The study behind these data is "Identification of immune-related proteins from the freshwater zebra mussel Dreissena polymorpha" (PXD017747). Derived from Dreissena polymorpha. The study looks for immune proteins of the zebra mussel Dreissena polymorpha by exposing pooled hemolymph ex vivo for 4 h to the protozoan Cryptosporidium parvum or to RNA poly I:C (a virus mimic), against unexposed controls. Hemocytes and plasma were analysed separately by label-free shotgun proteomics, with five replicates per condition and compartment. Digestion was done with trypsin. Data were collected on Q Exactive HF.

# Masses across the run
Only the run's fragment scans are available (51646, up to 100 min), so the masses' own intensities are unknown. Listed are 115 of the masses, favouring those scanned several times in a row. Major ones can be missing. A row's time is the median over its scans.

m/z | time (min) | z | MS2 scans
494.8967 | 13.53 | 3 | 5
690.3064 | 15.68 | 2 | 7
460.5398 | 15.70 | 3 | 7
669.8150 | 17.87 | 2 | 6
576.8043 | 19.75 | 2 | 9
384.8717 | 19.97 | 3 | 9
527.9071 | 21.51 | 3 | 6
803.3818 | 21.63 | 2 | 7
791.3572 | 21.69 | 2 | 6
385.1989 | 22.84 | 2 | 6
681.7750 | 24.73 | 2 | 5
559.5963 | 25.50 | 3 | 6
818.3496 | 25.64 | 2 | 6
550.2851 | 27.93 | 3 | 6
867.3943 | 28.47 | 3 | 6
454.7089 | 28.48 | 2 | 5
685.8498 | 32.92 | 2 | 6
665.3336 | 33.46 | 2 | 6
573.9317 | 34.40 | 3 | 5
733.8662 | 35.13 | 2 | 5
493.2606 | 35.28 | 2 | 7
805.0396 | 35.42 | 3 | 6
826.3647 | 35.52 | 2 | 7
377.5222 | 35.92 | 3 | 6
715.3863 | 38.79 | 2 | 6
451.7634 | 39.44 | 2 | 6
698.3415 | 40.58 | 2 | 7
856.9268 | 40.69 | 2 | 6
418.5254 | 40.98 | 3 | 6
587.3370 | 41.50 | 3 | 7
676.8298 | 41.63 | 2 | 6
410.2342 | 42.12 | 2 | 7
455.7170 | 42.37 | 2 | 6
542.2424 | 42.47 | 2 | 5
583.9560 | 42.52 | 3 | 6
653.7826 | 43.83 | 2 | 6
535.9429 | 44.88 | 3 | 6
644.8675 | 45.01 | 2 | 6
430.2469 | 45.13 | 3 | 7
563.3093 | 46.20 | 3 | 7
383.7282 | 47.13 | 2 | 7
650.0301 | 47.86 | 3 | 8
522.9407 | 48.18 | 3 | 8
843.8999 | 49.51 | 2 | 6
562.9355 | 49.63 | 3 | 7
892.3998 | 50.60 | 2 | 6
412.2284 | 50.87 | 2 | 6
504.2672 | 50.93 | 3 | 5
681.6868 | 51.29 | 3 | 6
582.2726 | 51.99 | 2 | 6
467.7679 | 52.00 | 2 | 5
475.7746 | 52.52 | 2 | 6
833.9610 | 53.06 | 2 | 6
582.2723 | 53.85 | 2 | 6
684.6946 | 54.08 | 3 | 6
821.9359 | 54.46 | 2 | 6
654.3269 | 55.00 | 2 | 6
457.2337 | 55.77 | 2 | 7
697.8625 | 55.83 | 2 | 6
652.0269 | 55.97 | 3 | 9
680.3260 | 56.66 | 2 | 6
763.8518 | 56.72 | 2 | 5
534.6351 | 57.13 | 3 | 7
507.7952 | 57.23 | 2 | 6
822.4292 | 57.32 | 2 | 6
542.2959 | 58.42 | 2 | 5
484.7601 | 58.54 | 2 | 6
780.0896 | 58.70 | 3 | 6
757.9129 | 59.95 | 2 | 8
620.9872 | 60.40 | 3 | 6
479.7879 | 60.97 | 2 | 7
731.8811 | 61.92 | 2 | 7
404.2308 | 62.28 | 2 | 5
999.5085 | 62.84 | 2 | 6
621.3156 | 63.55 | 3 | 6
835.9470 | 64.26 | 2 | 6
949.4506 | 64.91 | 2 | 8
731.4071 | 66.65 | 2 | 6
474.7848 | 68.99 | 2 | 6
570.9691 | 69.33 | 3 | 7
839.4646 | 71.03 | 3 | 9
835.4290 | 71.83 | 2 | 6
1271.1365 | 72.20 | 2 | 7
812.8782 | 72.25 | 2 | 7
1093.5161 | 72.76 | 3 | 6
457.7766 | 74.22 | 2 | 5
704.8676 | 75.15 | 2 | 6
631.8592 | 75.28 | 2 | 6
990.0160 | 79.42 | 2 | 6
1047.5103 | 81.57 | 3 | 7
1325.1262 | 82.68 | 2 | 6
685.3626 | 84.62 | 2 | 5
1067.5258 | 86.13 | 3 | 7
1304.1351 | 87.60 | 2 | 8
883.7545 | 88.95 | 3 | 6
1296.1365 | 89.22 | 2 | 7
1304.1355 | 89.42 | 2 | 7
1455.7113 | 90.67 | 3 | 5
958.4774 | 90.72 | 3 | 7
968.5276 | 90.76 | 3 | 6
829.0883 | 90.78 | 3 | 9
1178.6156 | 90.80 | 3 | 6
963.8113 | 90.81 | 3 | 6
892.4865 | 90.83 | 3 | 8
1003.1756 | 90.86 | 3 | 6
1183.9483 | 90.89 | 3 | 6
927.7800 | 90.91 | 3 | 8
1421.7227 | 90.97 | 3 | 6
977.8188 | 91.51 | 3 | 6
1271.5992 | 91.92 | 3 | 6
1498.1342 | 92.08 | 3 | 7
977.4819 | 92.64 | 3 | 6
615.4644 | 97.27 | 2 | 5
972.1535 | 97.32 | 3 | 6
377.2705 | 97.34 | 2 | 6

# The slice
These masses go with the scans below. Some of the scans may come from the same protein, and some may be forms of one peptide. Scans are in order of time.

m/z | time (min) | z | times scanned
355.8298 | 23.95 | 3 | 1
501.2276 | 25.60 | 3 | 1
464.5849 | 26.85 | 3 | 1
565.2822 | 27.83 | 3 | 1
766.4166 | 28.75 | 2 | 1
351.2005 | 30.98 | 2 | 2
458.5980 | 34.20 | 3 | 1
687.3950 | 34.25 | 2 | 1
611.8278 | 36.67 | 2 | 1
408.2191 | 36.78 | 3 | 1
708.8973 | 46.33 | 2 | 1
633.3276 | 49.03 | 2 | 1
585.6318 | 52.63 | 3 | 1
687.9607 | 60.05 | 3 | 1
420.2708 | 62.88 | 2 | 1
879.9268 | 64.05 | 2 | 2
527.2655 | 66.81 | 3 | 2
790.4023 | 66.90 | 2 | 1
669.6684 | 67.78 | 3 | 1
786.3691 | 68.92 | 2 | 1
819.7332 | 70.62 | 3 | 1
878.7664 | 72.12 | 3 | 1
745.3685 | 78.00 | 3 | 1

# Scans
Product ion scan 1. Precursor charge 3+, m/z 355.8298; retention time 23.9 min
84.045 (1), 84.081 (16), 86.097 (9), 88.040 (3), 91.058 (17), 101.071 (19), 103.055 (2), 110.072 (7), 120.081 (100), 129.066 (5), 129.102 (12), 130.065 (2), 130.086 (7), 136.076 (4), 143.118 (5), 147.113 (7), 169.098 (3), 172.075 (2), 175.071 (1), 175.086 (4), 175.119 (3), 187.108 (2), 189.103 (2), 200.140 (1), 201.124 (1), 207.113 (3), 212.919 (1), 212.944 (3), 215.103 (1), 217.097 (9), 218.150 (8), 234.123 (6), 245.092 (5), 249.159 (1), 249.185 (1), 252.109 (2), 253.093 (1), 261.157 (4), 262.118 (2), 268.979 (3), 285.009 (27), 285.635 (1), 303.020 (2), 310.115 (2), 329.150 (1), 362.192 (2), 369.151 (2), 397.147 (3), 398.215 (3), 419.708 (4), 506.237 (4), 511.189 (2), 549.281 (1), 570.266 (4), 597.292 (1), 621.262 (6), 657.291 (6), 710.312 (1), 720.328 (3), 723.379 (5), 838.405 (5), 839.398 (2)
Peak identities: [(147.113, "y1"), (261.157, "y2"), (398.215, "y3"), (570.266, "y5"), (285.635, "y5++"), (657.291, "y6"), (329.150, "y6++"), (262.118, "b2"), (129.102, "y1-H2O"), (130.086, "y1-NH3"), (245.092, "b2-NH3"), (234.123, "a2"), (252.109, "internal HN"), (253.093, "internal DH"), (310.115, "internal GDH"), (397.147, "internal SGDH"), (84.081, "K-NH3 immonium"), (88.040, "D immonium"), (110.072, "H immonium"), (120.081, "F immonium")]
Peptide: FNFSGDHNK
Conf.: very high, 99%
From: Galectin (DPMN_087445, A0A9D4KU84)

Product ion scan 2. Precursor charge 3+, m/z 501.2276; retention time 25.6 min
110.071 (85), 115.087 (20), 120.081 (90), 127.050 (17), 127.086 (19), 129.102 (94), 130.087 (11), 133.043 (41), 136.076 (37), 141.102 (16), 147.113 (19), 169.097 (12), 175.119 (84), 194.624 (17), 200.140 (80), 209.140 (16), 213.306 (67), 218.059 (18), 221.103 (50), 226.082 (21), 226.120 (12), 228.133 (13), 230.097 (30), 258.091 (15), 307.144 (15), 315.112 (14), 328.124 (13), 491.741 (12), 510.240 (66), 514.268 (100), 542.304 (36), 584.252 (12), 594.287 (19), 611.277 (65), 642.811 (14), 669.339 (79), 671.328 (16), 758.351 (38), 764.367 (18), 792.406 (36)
Peak identities: [(175.119, "y1"), (194.624, "y3++"), (514.268, "y10++"), (594.287, "y11++"), (642.811, "y12++"), (671.328, "y13++"), (218.059, "b2"), (315.112, "b3"), (133.043, "a1"), (226.120, "internal PAG")]
Peptide: C[Carbamidomethyl]GPC[Carbamidomethyl]PAGLEGDGRR
Conf.: high, 90%
From: Thrombospondin (DPMN_108994, A0A9D4QLI8)

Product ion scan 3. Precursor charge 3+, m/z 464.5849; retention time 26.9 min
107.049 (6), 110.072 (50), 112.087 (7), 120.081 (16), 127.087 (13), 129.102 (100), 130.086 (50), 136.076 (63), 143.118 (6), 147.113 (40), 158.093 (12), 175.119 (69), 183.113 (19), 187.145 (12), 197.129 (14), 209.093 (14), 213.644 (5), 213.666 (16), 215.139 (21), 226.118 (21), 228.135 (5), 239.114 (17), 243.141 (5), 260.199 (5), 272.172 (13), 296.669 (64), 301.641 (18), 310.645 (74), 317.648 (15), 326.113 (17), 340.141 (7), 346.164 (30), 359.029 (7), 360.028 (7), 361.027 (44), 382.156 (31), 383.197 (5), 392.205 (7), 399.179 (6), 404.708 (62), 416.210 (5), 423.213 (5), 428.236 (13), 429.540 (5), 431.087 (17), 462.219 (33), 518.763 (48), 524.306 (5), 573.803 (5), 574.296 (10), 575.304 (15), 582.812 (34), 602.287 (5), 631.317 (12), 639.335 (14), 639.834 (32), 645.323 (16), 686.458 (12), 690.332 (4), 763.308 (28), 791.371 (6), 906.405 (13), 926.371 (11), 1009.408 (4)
Peak identities: [(175.119, "y1"), (296.669, "y4++"), (404.708, "y6++"), (462.219, "y7++"), (518.763, "y8++"), (582.812, "y9++"), (639.834, "y10++"), (228.135, "b2"), (158.093, "y1-NH3"), (428.236, "y3-NH3"), (575.304, "y4-NH3"), (690.332, "y5-NH3"), (791.371, "y6-NH3"), (906.405, "y7-NH3"), (573.803, "y9-H2O++"), (574.296, "y9-NH3++"), (631.317, "y10-NH3++"), (112.087, "R-NH3 immonium"), (120.081, "F immonium")]
Peptide: INKLDTDFNRR
Conf.: very high, 99%
From: C-type lectin domain-containing protein (DPMN_100969, A0A9D4R7X0)

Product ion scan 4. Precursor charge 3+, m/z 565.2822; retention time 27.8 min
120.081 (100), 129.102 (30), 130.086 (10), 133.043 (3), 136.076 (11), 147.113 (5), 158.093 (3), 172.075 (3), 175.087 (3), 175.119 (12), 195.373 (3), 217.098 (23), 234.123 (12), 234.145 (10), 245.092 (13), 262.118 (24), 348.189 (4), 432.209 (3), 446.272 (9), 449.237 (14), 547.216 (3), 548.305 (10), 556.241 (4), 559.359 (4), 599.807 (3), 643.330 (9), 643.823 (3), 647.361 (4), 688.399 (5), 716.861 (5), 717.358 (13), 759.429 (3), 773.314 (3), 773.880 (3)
Compared with scan 1, this peptide measures about 628.36 Da heavier. Recurring here: scan 1's b2 and y1. Moved by the same mass, divided by the ion's charge: that scan's y5++ to 599.807 (y11++ here), y6++ to 643.330 (y12++ here).
Peak identities: [(147.113, "y1"), (234.145, "y2"), (348.189, "y3"), (449.237, "y4"), (548.305, "y5"), (647.361, "y6"), (599.807, "y11++"), (643.330, "y12++"), (716.861, "y13++"), (773.880, "y14++"), (262.118, "b2"), (129.102, "y1-H2O"), (130.086, "y1-NH3"), (432.209, "y4-NH3"), (245.092, "b2-NH3"), (234.123, "a2"), (120.081, "F immonium")]
Peptide: FNFSGDHNKVVTNSK
Conf.: very high, 99%
From: Galectin (DPMN_087445, A0A9D4KU84)

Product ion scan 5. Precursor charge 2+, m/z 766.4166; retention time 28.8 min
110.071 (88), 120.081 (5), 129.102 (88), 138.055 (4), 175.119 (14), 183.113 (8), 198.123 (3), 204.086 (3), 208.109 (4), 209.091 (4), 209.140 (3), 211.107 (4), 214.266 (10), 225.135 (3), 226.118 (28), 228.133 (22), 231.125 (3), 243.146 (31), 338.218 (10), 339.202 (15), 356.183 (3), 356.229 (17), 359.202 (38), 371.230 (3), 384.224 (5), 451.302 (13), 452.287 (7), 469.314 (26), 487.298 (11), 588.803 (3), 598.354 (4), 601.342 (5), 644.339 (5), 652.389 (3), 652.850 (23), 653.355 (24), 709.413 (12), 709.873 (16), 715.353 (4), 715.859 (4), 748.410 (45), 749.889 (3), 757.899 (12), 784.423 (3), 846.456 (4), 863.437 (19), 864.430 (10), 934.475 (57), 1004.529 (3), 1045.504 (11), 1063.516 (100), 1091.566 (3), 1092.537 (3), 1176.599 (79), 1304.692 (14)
Peak identities: [(175.119, "y1"), (359.202, "y3"), (487.298, "y4"), (601.342, "y5"), (748.410, "y6"), (863.437, "y7"), (934.475, "y8"), (1063.516, "y9"), (1176.599, "y10"), (588.803, "y10++"), (1304.692, "y11"), (652.850, "y11++"), (709.873, "y12++"), (228.133, "b2"), (356.229, "b3"), (469.314, "b4"), (598.354, "b5"), (784.423, "b7"), (1045.504, "y9-H2O"), (644.339, "y11-NH3++"), (211.107, "b2-NH3"), (338.218, "b3-H2O"), (339.202, "b3-NH3"), (451.302, "b4-H2O"), (452.287, "b4-NH3"), (757.899, "prec-NH3++"), (243.146, "internal NK"), (371.230, "internal KLE"), (120.081, "F immonium"), (653.355, "y11++ 13C")]
Peptide: INKLEADFNKPSR
Conf.: very high, 99%
From: C-type lectin domain-containing protein (DPMN_100969, A0A9D4R7X0)

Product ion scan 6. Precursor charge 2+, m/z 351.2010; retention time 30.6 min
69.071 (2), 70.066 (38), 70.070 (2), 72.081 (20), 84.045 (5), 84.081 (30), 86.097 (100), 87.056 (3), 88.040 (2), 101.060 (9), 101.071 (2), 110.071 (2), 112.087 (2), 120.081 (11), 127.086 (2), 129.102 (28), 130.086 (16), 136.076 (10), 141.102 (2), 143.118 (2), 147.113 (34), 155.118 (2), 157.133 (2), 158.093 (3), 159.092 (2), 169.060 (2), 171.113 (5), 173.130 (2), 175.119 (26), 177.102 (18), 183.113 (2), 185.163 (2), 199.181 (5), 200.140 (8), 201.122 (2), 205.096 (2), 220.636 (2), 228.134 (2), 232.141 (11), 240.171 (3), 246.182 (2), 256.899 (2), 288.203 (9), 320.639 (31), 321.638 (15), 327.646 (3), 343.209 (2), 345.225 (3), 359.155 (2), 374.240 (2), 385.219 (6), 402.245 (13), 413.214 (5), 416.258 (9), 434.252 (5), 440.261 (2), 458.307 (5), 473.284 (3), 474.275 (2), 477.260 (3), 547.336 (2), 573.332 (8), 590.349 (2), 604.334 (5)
Peak identities: nothing assigned
Peptide: not identified

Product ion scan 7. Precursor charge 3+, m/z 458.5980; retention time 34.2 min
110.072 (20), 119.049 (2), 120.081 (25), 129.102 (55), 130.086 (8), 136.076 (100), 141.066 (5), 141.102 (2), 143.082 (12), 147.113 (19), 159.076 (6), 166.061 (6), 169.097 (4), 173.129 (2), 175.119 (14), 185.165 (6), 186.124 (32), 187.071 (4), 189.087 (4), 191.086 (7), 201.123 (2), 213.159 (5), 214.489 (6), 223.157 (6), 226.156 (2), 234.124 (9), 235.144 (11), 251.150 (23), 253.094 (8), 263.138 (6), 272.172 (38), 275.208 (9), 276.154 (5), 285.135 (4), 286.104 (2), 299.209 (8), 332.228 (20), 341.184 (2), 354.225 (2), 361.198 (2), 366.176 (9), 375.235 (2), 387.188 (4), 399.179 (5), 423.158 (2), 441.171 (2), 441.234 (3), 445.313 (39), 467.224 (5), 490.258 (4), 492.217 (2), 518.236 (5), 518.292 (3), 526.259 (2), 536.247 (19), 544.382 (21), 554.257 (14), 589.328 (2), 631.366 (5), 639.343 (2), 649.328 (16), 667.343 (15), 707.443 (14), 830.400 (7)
Peak identities: [(147.113, "y1"), (275.208, "y2"), (332.228, "y3"), (445.313, "y4"), (223.157, "y4++"), (544.382, "y5"), (707.443, "y6"), (354.225, "y6++"), (251.150, "b2"), (366.176, "b3"), (467.224, "b4"), (554.257, "b5"), (667.343, "b6"), (830.400, "b7"), (129.102, "y1-H2O"), (130.086, "y1-NH3"), (536.247, "b5-H2O"), (649.328, "b6-H2O"), (526.259, "a5"), (639.343, "a6"), (173.129, "internal SI-CO"), (185.165, "internal VL-CO"), (186.124, "internal GK"), (189.087, "internal TS"), (201.123, "internal SI"), (213.159, "internal VL"), (235.144, "internal YV-CO"), (253.094, "internal HD"), (263.138, "internal YV"), (299.209, "internal LGK"), (441.171, "internal HDTS"), (110.072, "H immonium"), (136.076, "Y immonium")]
Peptide: LHDTSIYVLGKK
Conf.: very high, 99%
From: C-type lectin domain-containing protein (DPMN_100969, A0A9D4R7X0)

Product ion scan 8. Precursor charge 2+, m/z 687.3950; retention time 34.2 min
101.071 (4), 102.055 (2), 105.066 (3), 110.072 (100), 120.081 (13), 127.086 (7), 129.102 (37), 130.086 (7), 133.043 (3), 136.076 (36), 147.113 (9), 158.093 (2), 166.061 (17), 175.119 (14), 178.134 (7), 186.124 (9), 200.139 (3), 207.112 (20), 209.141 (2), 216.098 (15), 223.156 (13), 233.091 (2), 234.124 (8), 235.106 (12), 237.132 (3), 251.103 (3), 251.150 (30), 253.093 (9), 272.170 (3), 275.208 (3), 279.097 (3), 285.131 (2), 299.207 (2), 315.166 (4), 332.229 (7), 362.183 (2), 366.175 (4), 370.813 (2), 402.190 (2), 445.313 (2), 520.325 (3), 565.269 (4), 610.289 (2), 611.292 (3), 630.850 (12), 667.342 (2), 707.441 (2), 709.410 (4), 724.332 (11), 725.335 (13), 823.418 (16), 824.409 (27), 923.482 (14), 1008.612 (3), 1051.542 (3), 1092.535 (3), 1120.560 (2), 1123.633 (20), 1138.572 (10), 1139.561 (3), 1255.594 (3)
Same neutral mass as scan 7, at another charge and at about the same time. The peaks in common include that scan's b2, b3, b6, y1, y2, y3, y4 and y6.
Peak identities: [(147.113, "y1"), (275.208, "y2"), (332.229, "y3"), (445.313, "y4"), (707.441, "y6"), (1008.612, "y9"), (1123.633, "y10"), (630.850, "y11++"), (251.150, "b2"), (366.175, "b3"), (667.342, "b6"), (129.102, "y1-H2O"), (130.086, "y1-NH3"), (223.156, "a2"), (186.124, "internal GK"), (253.093, "internal HD"), (299.207, "internal LGK"), (110.072, "H immonium"), (136.076, "Y immonium")]
Peptide: LHDTSIYVLGKK
Conf.: very high, 99%
From: C-type lectin domain-containing protein (DPMN_100969, A0A9D4R7X0)

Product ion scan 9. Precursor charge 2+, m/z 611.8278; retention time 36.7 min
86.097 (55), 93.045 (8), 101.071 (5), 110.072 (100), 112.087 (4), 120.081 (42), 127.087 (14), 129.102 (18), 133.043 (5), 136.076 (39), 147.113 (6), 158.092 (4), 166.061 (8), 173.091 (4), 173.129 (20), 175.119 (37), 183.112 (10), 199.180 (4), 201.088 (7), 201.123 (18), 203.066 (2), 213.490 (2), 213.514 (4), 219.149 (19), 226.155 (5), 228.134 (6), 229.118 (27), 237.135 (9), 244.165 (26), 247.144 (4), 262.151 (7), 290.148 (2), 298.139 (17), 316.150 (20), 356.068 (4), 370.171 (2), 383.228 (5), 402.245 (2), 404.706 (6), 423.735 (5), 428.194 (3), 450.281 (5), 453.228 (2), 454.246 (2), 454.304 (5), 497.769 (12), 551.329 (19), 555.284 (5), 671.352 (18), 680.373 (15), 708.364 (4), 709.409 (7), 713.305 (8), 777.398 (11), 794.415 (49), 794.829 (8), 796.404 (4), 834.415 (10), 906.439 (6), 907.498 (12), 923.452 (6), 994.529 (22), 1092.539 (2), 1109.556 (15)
Peak identities: [(175.119, "y1"), (450.281, "y3"), (551.329, "y4"), (680.373, "y5"), (794.415, "y6"), (907.498, "y7"), (994.529, "y8"), (497.769, "y8++"), (1109.556, "y9"), (555.284, "y9++"), (229.118, "b2"), (316.150, "b3"), (158.092, "y1-NH3"), (1092.539, "y9-NH3"), (298.139, "b3-H2O"), (201.123, "a2"), (203.066, "internal DS"), (228.134, "internal LN"), (86.097, "L/I immonium"), (112.087, "R-NH3 immonium"), (120.081, "F immonium")]
Peptide: LDSLNETFKR
Conf.: very high, 99%
From: C-type lectin domain-containing protein (DPMN_100969, A0A9D4R7X0)

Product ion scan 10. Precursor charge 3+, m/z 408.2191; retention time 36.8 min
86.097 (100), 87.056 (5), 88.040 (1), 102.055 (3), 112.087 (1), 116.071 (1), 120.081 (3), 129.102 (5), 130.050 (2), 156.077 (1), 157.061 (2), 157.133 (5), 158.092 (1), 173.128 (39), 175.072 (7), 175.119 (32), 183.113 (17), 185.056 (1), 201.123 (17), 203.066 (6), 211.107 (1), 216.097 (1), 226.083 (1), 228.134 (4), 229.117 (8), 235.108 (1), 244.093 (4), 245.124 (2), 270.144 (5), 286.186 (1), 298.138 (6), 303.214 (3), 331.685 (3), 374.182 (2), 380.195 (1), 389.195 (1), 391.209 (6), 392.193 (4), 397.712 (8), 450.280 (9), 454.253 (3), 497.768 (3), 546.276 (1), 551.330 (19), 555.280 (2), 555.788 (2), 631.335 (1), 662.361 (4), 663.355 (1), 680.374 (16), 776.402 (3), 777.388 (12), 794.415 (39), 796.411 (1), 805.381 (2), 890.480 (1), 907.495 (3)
The same neutral mass as scan 9, at another charge and at about the same time. Shared peaks include that scan's y1, y3, y4, y5, y6, y7, y8++ and y9++.
Peak identities: [(175.119, "y1"), (303.214, "y2"), (450.280, "y3"), (551.330, "y4"), (680.374, "y5"), (794.415, "y6"), (397.712, "y6++"), (907.495, "y7"), (454.253, "y7++"), (497.768, "y8++"), (555.280, "y9++"), (229.117, "b2"), (158.092, "y1-NH3"), (286.186, "y2-NH3"), (662.361, "y5-H2O"), (331.685, "y5-H2O++"), (776.402, "y6-H2O"), (777.388, "y6-NH3"), (389.195, "y6-NH3++"), (890.480, "y7-NH3"), (546.276, "y9-H2O++"), (211.107, "b2-H2O"), (298.138, "b3-H2O"), (201.123, "a2"), (175.072, "internal DS-CO"), (185.056, "internal DS-H2O"), (203.066, "internal DS"), (216.097, "internal NE-CO"), (226.083, "internal NE-H2O"), (228.134, "internal LN"), (244.093, "internal NE"), (86.097, "L/I immonium"), (87.056, "N immonium"), (88.040, "D immonium"), (102.055, "E immonium"), (112.087, "R-NH3 immonium"), (120.081, "F immonium")]
Peptide: LDSLNETFKR
Conf.: very high, 99%
From: C-type lectin domain-containing protein (DPMN_100969, A0A9D4R7X0)

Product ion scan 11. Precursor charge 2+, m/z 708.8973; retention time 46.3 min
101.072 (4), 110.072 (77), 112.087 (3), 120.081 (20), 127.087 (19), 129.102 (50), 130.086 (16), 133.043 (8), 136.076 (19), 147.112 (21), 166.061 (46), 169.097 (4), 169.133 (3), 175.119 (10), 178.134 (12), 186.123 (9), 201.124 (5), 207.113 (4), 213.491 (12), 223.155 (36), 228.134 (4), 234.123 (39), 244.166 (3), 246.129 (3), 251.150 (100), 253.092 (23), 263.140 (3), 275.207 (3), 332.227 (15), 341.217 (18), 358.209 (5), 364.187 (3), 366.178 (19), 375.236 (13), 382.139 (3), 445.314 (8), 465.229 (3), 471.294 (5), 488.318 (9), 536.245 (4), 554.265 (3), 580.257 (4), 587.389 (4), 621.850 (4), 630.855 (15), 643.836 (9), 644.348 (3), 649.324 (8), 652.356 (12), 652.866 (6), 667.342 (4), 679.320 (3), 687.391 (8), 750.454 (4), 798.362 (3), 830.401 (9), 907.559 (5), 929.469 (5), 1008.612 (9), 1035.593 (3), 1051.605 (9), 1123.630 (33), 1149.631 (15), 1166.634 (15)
Compared with scan 8, this peptide measures about 43.00 Da heavier. Recurring here: scan 8's b2, b3, b6 and y1. Shifted by that mass: that scan's y3 to 375.236, y4 to 488.318, y6 to 750.454, y9 to 1051.605, y10 to 1166.634.
Peak identities: [(147.112, "y1"), (375.236, "y3"), (488.318, "y4"), (587.389, "y5"), (750.454, "y6"), (1051.605, "y9"), (1166.634, "y10"), (652.356, "y11++"), (251.150, "b2"), (366.178, "b3"), (554.265, "b5"), (667.342, "b6"), (830.401, "b7"), (929.469, "b8"), (129.102, "y1-H2O"), (130.086, "y1-NH3"), (358.209, "y3-NH3"), (471.294, "y4-NH3"), (1149.631, "y10-NH3"), (643.836, "y11-NH3++"), (536.245, "b5-H2O"), (649.324, "b6-H2O"), (223.155, "a2"), (201.124, "internal SI"), (253.092, "internal HD"), (263.140, "internal YV"), (364.187, "internal SIY"), (110.072, "H immonium"), (136.076, "Y immonium")]
Peptide: LHDTSIYVLGK[Carbamyl]K
Conf.: high, 85%
From: C-type lectin domain-containing protein (DPMN_100969, A0A9D4R7X0)

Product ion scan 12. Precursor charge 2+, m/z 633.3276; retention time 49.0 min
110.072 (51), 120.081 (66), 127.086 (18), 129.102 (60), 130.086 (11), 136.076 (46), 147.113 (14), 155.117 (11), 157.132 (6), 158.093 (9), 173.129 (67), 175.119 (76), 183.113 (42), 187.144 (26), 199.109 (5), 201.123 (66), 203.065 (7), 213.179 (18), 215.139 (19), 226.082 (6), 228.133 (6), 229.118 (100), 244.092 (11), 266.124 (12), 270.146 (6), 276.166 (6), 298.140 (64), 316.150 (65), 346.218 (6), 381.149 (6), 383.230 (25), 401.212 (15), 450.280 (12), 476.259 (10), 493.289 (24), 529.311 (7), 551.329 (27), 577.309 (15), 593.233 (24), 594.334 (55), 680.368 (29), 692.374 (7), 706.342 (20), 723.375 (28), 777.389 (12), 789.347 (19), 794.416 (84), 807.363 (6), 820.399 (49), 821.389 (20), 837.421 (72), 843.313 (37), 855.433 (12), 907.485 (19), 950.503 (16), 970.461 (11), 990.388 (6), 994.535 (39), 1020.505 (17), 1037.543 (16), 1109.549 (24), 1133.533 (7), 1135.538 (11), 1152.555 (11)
Against scan 9, this peptide measures about 43.00 Da heavier. The peaks in common include scan 9's b2, b3 and y1. Shifted by that mass: that scan's y3 to 493.289, y4 to 594.334, y5 to 723.375, y6 to 837.421, y7 to 950.503.
Peak identities: [(175.119, "y1"), (346.218, "y2"), (493.289, "y3"), (594.334, "y4"), (723.375, "y5"), (837.421, "y6"), (950.503, "y7"), (1037.543, "y8"), (1152.555, "y9"), (229.118, "b2"), (316.150, "b3"), (158.093, "y1-NH3"), (476.259, "y3-NH3"), (577.309, "y4-NH3"), (820.399, "y6-NH3"), (1020.505, "y8-NH3"), (1135.538, "y9-NH3"), (298.140, "b3-H2O"), (201.123, "a2"), (203.065, "internal DS"), (226.082, "internal NE-H2O"), (228.133, "internal LN"), (244.092, "internal NE"), (120.081, "F immonium")]
Peptide: LDSLNETFK[Carbamyl]R
Conf.: high, 90%
From: C-type lectin domain-containing protein (DPMN_100969, A0A9D4R7X0)

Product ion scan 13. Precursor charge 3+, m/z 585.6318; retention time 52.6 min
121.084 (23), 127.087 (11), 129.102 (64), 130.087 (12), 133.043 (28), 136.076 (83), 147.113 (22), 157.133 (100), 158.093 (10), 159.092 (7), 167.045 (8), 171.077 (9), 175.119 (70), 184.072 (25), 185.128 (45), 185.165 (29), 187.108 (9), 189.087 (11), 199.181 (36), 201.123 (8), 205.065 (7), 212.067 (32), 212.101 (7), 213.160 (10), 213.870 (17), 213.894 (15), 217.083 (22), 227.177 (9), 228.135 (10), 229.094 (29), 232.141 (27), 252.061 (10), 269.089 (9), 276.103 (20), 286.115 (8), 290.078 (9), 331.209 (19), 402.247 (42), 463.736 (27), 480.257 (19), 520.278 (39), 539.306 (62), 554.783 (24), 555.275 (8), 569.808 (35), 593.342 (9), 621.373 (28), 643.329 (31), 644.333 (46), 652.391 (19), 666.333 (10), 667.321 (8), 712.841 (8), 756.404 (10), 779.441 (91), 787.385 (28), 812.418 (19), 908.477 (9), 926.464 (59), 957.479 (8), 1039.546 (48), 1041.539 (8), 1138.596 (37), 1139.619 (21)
Peak identities: [(175.119, "y1"), (232.141, "y2"), (331.209, "y3"), (402.247, "y4"), (539.306, "y5"), (652.391, "y6"), (812.418, "y7"), (926.464, "y8"), (463.736, "y8++"), (1039.546, "y9"), (520.278, "y9++"), (569.808, "y10++"), (229.094, "b2"), (286.115, "b3"), (712.841, "b13++"), (158.093, "y1-NH3"), (212.067, "b2-NH3"), (269.089, "b3-NH3"), (228.135, "internal AVG"), (276.103, "internal GM[Oxidation]A"), (133.043, "C(cam) immonium")]
Peptide: NNGM[Oxidation]AIVLNC[Carbamidomethyl]IHAVGR
Conf.: very high, 99%
From: Transgelin (DPMN_103316, A0A9D4H5V8)

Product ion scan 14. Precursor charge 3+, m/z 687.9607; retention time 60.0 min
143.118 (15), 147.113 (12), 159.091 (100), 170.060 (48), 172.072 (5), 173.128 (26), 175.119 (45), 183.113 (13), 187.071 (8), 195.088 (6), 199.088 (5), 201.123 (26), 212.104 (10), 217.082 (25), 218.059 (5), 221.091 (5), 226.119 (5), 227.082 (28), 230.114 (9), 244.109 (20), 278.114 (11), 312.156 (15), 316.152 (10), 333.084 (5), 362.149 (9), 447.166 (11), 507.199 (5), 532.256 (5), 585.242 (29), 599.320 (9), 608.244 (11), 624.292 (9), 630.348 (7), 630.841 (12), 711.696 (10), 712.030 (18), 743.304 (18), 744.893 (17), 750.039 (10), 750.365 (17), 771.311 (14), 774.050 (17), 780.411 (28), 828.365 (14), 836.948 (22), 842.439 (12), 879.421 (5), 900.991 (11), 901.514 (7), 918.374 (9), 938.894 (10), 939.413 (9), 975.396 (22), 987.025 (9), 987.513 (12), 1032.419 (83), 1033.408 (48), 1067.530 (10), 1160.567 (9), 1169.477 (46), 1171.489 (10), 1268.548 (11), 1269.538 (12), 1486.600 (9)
Peak identities: [(175.119, "y1"), (507.199, "y4"), (608.244, "y5"), (771.311, "y6"), (918.374, "y7"), (975.396, "y8"), (1032.419, "y9"), (1169.477, "y10"), (585.242, "y10++"), (1268.548, "y11"), (743.304, "y13++"), (828.365, "y15++"), (244.109, "b2"), (278.114, "internal GYG"), (333.084, "internal C[Carbamidomethyl]GD"), (159.091, "W immonium")]
Peptide: WGYGIGC[Carbamidomethyl]VHGGFYTC[Carbamidomethyl]GDR
Conf.: very high, 99%
From: alpha-L-fucosidase (DPMN_120771, A0A9D4GP93)

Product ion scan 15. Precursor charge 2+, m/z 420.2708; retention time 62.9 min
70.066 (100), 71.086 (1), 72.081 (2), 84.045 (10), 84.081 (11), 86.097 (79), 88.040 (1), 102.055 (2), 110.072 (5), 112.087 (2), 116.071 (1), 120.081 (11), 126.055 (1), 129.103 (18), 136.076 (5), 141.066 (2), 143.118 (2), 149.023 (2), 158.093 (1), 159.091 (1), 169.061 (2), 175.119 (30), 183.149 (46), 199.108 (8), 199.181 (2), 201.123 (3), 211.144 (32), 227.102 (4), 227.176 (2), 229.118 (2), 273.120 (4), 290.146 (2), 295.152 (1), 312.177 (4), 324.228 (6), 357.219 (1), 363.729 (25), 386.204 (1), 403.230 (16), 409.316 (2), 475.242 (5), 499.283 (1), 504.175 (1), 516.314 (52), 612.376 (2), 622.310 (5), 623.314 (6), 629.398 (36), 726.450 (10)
Peak identities: [(175.119, "y1"), (290.146, "y2"), (403.230, "y3"), (516.314, "y4"), (629.398, "y5"), (726.450, "y6"), (363.729, "y6++"), (211.144, "b2"), (324.228, "b3"), (158.093, "y1-NH3"), (273.120, "y2-NH3"), (386.204, "y3-NH3"), (499.283, "y4-NH3"), (612.376, "y5-NH3"), (183.149, "a2"), (199.181, "internal LL-CO"), (201.123, "internal LD-CO"), (227.176, "internal LL"), (229.118, "internal LD"), (70.066, "P immonium"), (86.097, "L/I immonium"), (88.040, "D immonium"), (112.087, "R-NH3 immonium")]
Peptide: LPLLLDR
Conf.: very high, 99%
From: Cytosolic purine 5'-nucleotidase (DPMN_164379, A0A9D4IW24)

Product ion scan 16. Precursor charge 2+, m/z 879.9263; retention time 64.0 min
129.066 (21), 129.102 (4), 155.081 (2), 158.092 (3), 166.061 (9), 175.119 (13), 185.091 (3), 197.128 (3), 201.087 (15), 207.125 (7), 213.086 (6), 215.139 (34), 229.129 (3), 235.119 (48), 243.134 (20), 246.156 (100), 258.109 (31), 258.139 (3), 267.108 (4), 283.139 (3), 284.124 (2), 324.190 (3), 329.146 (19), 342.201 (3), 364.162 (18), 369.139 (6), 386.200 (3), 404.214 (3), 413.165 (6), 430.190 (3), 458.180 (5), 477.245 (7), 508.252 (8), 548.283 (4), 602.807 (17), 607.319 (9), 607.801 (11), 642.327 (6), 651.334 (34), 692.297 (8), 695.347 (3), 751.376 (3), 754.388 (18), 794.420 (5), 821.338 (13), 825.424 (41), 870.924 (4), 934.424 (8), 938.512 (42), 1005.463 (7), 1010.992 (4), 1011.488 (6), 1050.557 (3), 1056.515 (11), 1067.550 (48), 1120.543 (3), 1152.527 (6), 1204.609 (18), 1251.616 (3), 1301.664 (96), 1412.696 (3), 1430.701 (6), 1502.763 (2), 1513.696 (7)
Peak identities: [(175.119, "y1"), (246.156, "y2"), (508.252, "y4"), (607.319, "y5"), (754.388, "y6"), (825.424, "y7"), (938.512, "y8"), (1067.550, "y9"), (1204.609, "y10"), (602.807, "y10++"), (1301.664, "y11"), (651.334, "y11++"), (1430.701, "y12"), (751.376, "y13++"), (129.066, "b2"), (258.109, "b3"), (329.146, "b4"), (692.297, "b7"), (821.338, "b8"), (934.424, "b9"), (1005.463, "b10"), (1152.527, "b11"), (1513.696, "b14"), (158.092, "y1-NH3"), (229.129, "y2-NH3"), (642.327, "y11-H2O++"), (1412.696, "y12-H2O"), (870.924, "prec-H2O++"), (201.087, "internal AE"), (207.125, "internal PH-CO"), (215.139, "internal EI-CO"), (235.119, "internal PH"), (243.134, "internal EI"), (267.108, "internal HE"), (364.162, "internal EPH"), (477.245, "internal PHEI"), (548.283, "internal PHEIA"), (695.347, "internal PHEIAF")]
Peptide: GAEAEPHEIAFVFDAR
Conf.: very high, 99%
From: Galectin (DPMN_087445, A0A9D4KU84)

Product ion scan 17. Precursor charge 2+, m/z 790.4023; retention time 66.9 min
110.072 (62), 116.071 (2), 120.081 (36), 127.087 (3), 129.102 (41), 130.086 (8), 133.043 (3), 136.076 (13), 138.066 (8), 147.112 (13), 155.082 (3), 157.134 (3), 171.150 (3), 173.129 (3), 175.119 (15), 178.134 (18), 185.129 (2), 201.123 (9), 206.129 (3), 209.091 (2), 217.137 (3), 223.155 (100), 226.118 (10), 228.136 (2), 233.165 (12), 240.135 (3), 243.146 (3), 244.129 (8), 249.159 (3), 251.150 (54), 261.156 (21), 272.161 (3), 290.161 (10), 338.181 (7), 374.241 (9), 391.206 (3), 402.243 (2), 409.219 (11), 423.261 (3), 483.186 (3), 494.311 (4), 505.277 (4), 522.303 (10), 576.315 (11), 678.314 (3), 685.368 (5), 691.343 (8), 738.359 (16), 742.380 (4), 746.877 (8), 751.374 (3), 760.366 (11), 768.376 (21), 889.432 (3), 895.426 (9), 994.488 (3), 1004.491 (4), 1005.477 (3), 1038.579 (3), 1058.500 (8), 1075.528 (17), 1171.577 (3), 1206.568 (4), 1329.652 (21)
Peak identities: [(147.112, "y1"), (261.156, "y2"), (374.241, "y3"), (505.277, "y4"), (576.315, "y5"), (691.343, "y6"), (895.426, "y8"), (1058.500, "y9"), (1171.577, "y10"), (1329.652, "y12"), (251.150, "b2"), (338.181, "b3"), (409.219, "b4"), (522.303, "b5"), (685.368, "b6"), (742.380, "b7"), (1004.491, "b9"), (1075.528, "b10"), (1206.568, "b11"), (129.102, "y1-H2O"), (130.086, "y1-NH3"), (243.146, "y2-H2O"), (244.129, "y2-NH3"), (391.206, "b4-H2O"), (223.155, "a2"), (494.311, "a5"), (157.134, "internal AL-CO"), (173.129, "internal IS-CO"), (185.129, "internal AL"), (201.123, "internal IS"), (228.136, "internal IN"), (272.161, "internal ISA"), (483.186, "internal YGFD"), (110.072, "H immonium"), (120.081, "F immonium"), (136.076, "Y immonium")]
Peptide: HISALYGFDAMINK
Conf.: very high, 99%
From: C-type lectin domain-containing protein (DPMN_100969, A0A9D4R7X0)

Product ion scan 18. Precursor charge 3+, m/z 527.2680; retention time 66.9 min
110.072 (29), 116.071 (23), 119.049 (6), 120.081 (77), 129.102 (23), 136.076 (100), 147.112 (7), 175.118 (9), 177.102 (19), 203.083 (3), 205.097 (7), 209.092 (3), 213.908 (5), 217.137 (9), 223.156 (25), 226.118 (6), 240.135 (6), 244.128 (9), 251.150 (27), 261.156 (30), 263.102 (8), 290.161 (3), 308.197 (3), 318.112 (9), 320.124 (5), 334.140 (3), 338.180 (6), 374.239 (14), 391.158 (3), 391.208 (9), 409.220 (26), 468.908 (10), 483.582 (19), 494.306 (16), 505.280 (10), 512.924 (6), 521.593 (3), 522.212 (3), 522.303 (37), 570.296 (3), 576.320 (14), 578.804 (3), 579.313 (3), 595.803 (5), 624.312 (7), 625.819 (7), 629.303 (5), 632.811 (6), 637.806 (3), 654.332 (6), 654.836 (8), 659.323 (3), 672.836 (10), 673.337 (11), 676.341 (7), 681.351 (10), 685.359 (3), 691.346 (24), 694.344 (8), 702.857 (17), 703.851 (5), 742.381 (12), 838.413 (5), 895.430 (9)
The same neutral mass as scan 17, at another charge and at about the same time. Recurring here: that scan's b7, y1, y2, y3, y4, y5, y6 and y8.
Peak identities: [(147.112, "y1"), (261.156, "y2"), (374.239, "y3"), (505.280, "y4"), (576.320, "y5"), (691.346, "y6"), (838.413, "y7"), (895.430, "y8"), (251.150, "b2"), (338.180, "b3"), (409.220, "b4"), (522.303, "b5"), (685.359, "b6"), (742.381, "b7"), (129.102, "y1-H2O"), (244.128, "y2-NH3"), (673.337, "y6-H2O"), (391.208, "b4-H2O"), (223.156, "a2"), (494.306, "a5"), (521.593, "prec-NH3+++"), (177.102, "internal GF-CO"), (203.083, "internal AM"), (205.097, "internal GF"), (263.102, "internal FD"), (318.112, "internal DAM"), (320.124, "internal GFD"), (334.140, "internal FDA"), (391.158, "internal GFDA"), (110.072, "H immonium"), (120.081, "F immonium"), (136.076, "Y immonium")]
Peptide: HISALYGFDAMINK
Conf.: very high, 99%
From: C-type lectin domain-containing protein (DPMN_100969, A0A9D4R7X0)

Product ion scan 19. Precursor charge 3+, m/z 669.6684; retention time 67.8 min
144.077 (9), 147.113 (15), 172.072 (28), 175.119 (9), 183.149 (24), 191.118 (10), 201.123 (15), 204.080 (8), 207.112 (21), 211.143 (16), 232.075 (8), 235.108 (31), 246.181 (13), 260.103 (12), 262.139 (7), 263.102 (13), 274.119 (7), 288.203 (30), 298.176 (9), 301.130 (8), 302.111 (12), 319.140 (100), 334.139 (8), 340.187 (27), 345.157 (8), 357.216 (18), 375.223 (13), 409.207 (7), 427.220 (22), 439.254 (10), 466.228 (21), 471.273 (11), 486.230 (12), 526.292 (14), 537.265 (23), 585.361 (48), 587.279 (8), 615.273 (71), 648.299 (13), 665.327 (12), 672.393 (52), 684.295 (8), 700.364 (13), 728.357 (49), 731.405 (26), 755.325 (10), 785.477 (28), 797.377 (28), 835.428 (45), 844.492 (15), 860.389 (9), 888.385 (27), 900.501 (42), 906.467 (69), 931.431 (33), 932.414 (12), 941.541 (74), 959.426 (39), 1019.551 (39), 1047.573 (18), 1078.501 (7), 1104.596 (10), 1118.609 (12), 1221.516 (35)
Peak identities: [(175.119, "y1"), (288.203, "y2"), (731.405, "y6"), (844.492, "y7"), (941.541, "y8"), (471.273, "y8++"), (1104.596, "y9"), (860.389, "b15++")]
Peptide: QNDSSRQSYPLSIQDIR
Conf.: moderate, 65%
From: Uncharacterized protein (DPMN_191779, A0A9D3XZT7), if the peptide is right

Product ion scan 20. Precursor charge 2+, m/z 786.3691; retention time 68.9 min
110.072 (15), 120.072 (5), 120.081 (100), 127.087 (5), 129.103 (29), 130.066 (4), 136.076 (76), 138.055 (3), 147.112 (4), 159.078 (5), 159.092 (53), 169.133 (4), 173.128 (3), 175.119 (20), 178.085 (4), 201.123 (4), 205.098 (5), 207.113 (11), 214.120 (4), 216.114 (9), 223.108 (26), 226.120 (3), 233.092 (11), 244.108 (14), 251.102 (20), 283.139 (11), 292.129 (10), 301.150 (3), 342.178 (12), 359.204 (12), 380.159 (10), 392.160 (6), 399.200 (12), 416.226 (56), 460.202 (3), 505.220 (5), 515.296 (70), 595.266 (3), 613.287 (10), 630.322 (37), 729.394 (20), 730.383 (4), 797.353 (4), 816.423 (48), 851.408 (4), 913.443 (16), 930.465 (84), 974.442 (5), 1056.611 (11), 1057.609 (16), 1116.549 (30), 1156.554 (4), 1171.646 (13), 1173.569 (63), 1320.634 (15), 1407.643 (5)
Peak identities: [(175.119, "y1"), (359.204, "y3"), (416.226, "y4"), (515.296, "y5"), (630.322, "y6"), (729.394, "y7"), (816.423, "y8"), (930.465, "y9"), (1116.549, "y10"), (1173.569, "y11"), (1320.634, "y12"), (251.102, "b2"), (342.178, "y3-NH3"), (399.200, "y4-NH3"), (913.443, "y9-NH3"), (233.092, "b2-H2O"), (380.159, "b3-H2O"), (223.108, "a2"), (205.098, "internal FG"), (216.114, "internal GW-CO"), (244.108, "internal GW"), (283.139, "internal NSV-H2O"), (292.129, "internal SFG"), (301.150, "internal NSV"), (505.220, "internal FGWN"), (120.081, "F immonium"), (136.076, "Y immonium"), (159.092, "W immonium")]
Peptide: YSFGWNSVDVGPSR as its M+1 isotope
Conf.: very high, 99%
From: alpha-L-fucosidase (DPMN_120771, A0A9D4GP93)

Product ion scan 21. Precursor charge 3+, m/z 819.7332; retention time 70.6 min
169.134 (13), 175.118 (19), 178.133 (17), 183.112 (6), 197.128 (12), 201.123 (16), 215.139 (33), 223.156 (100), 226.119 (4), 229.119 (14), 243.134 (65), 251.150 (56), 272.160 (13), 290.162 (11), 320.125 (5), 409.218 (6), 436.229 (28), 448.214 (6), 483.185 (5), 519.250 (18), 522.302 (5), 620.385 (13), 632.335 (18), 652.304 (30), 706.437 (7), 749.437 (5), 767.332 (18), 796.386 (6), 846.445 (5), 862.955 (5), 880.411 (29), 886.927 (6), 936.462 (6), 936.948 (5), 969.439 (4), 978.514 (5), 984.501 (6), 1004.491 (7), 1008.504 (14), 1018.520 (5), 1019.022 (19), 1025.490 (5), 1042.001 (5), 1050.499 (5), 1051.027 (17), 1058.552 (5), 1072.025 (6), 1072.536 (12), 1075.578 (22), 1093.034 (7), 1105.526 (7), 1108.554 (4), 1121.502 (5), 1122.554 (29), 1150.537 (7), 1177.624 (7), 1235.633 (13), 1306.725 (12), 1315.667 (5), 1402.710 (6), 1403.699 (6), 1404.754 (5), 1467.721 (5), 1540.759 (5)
Against scan 17, the neutral mass is about 877.39 Da heavier. Shared peaks include scan 17's b2, b4, b5 and b9.
Peak identities: [(175.118, "y1"), (436.229, "y3"), (652.304, "y5"), (767.332, "y6"), (880.411, "y7"), (1008.504, "y8"), (1122.554, "y9"), (1235.633, "y10"), (886.927, "y15++"), (251.150, "b2"), (409.218, "b4"), (522.302, "b5"), (1004.491, "b9"), (1105.526, "y9-NH3"), (223.156, "a2"), (183.112, "internal IS-H2O"), (201.123, "internal IS"), (229.119, "internal LD"), (272.160, "internal ISA"), (320.125, "internal GFD"), (483.185, "internal YGFD")]
Peptide: HISALYGFDAM[Oxidation]INKLDTDFNR
Conf.: very high, 99%
From: C-type lectin domain-containing protein (DPMN_100969, A0A9D4R7X0)

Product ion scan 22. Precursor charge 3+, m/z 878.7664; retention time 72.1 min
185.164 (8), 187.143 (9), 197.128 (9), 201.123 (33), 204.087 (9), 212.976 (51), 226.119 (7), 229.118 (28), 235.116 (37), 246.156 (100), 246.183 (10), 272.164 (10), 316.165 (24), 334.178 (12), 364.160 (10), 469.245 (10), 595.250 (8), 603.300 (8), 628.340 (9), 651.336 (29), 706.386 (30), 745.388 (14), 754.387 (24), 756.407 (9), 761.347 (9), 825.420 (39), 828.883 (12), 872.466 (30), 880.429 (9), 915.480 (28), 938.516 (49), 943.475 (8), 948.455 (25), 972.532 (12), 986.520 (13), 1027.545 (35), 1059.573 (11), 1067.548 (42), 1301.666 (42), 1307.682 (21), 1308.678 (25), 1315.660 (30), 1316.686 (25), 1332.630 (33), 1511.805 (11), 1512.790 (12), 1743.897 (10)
Peak identities: [(246.156, "y2"), (754.387, "y6"), (825.420, "y7"), (938.516, "y8"), (1067.548, "y9"), (1301.666, "y11"), (651.336, "y11++"), (948.455, "y17++"), (334.178, "b3"), (1332.630, "b12"), (316.165, "b3-H2O"), (364.160, "internal EPH")]
Peptide: FSVYLQHGAEAEPHEIAFVFDAR as its M+1 isotope
Conf.: high, 90%
From: Galectin (DPMN_087445, A0A9D4KU84)

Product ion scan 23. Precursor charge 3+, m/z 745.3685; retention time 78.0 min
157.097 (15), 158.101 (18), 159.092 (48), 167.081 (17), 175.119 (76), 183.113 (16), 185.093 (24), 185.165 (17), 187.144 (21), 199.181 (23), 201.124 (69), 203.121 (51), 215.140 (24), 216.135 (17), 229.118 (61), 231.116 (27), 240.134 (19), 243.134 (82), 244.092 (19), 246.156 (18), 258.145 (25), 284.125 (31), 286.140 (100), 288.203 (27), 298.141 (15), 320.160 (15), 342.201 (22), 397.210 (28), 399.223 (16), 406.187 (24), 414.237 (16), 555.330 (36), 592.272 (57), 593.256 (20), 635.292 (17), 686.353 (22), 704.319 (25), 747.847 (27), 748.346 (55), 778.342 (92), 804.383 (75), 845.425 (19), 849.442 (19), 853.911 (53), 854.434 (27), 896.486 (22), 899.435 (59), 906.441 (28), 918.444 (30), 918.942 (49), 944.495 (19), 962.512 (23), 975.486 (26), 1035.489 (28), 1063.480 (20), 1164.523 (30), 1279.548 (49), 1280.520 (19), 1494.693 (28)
Peak identities: [(175.119, "y1"), (246.156, "y2"), (406.187, "y3"), (592.272, "y4"), (778.342, "y5"), (906.441, "y6"), (1035.489, "y7"), (1164.523, "y8"), (1279.548, "y9"), (704.319, "y10++"), (1494.693, "y11"), (747.847, "y11++"), (804.383, "y12++"), (853.911, "y13++"), (918.444, "y14++"), (286.140, "b3"), (399.223, "b4"), (258.145, "a3"), (183.113, "internal IS-H2O"), (201.124, "internal IS"), (215.140, "internal LE-CO"), (216.135, "internal SK"), (229.118, "internal DI"), (243.134, "internal LE"), (342.201, "internal DIL"), (159.092, "W immonium"), (918.942, "y14++ 13C")]
Peptide: GDILEVISKDEEKWWC[Carbamidomethyl]AR
Conf.: very high, 99%
From: Adapter molecule Crk (DPMN_008509, A0A9D4MV96)

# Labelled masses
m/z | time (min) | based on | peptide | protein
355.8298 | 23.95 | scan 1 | FNFSGDHNK | Galectin (A0A9D4KU84)
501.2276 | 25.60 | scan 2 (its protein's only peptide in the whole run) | C[Carbamidomethyl]GPC[Carbamidomethyl]PAGLEGDGRR | Thrombospondin (A0A9D4QLI8) (rests on one peptide)
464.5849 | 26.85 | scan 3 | INKLDTDFNRR | C-type lectin domain-containing protein (A0A9D4R7X0)
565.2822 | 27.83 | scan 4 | FNFSGDHNKVVTNSK | Galectin (A0A9D4KU84)
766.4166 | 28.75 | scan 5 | INKLEADFNKPSR | C-type lectin domain-containing protein (A0A9D4R7X0)
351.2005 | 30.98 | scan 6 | no label | -
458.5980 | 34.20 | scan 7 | LHDTSIYVLGKK | C-type lectin domain-containing protein (A0A9D4R7X0)
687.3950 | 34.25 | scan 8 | LHDTSIYVLGKK | C-type lectin domain-containing protein (A0A9D4R7X0)
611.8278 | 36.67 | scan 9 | LDSLNETFKR | C-type lectin domain-containing protein (A0A9D4R7X0)
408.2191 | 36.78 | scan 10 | LDSLNETFKR | C-type lectin domain-containing protein (A0A9D4R7X0)
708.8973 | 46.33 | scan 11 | LHDTSIYVLGK[Carbamyl]K | C-type lectin domain-containing protein (A0A9D4R7X0)
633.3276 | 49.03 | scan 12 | LDSLNETFK[Carbamyl]R | C-type lectin domain-containing protein (A0A9D4R7X0)
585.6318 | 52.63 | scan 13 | NNGM[Oxidation]AIVLNC[Carbamidomethyl]IHAVGR | Transgelin (A0A9D4H5V8)
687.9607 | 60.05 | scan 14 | WGYGIGC[Carbamidomethyl]VHGGFYTC[Carbamidomethyl]GDR | alpha-L-fucosidase (A0A9D4GP93)
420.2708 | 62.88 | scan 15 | LPLLLDR | Cytosolic purine 5'-nucleotidase (A0A9D4IW24)
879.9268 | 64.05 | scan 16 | GAEAEPHEIAFVFDAR | Galectin (A0A9D4KU84)
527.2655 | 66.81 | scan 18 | HISALYGFDAMINK | C-type lectin domain-containing protein (A0A9D4R7X0)
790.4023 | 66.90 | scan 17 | HISALYGFDAMINK | C-type lectin domain-containing protein (A0A9D4R7X0)
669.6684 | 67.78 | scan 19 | QNDSSRQSYPLSIQDIR (uncertain) | Uncharacterized protein (A0A9D3XZT7), if the peptide is right
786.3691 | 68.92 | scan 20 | YSFGWNSVDVGPSR as its M+1 isotope | alpha-L-fucosidase (A0A9D4GP93)
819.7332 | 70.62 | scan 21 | HISALYGFDAM[Oxidation]INKLDTDFNR | C-type lectin domain-containing protein (A0A9D4R7X0)
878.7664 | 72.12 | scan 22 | FSVYLQHGAEAEPHEIAFVFDAR as its M+1 isotope | Galectin (A0A9D4KU84)
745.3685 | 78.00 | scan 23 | GDILEVISKDEEKWWC[Carbamidomethyl]AR | Adapter molecule Crk (A0A9D4MV96)

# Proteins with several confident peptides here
- Scans 1, 4, 16 and 22: 4 peptides of Galectin (DPMN_087445, A0A9D4KU84). These scans cover residues 37-74 of its 146 residues.
- Scans 3, 5, 7, 8, 9, 10, 11, 12, 17, 18 and 21: 6 peptides of C-type lectin domain-containing protein (DPMN_100969, A0A9D4R7X0). These scans cover residues 308-317, 325-346, 364-376 and 389-400 of its 525 residues.
- Scans 14 and 20: 2 peptides of alpha-L-fucosidase (DPMN_120771, A0A9D4GP93). These scans cover residues 139-152 and 256-273 of its 492 residues.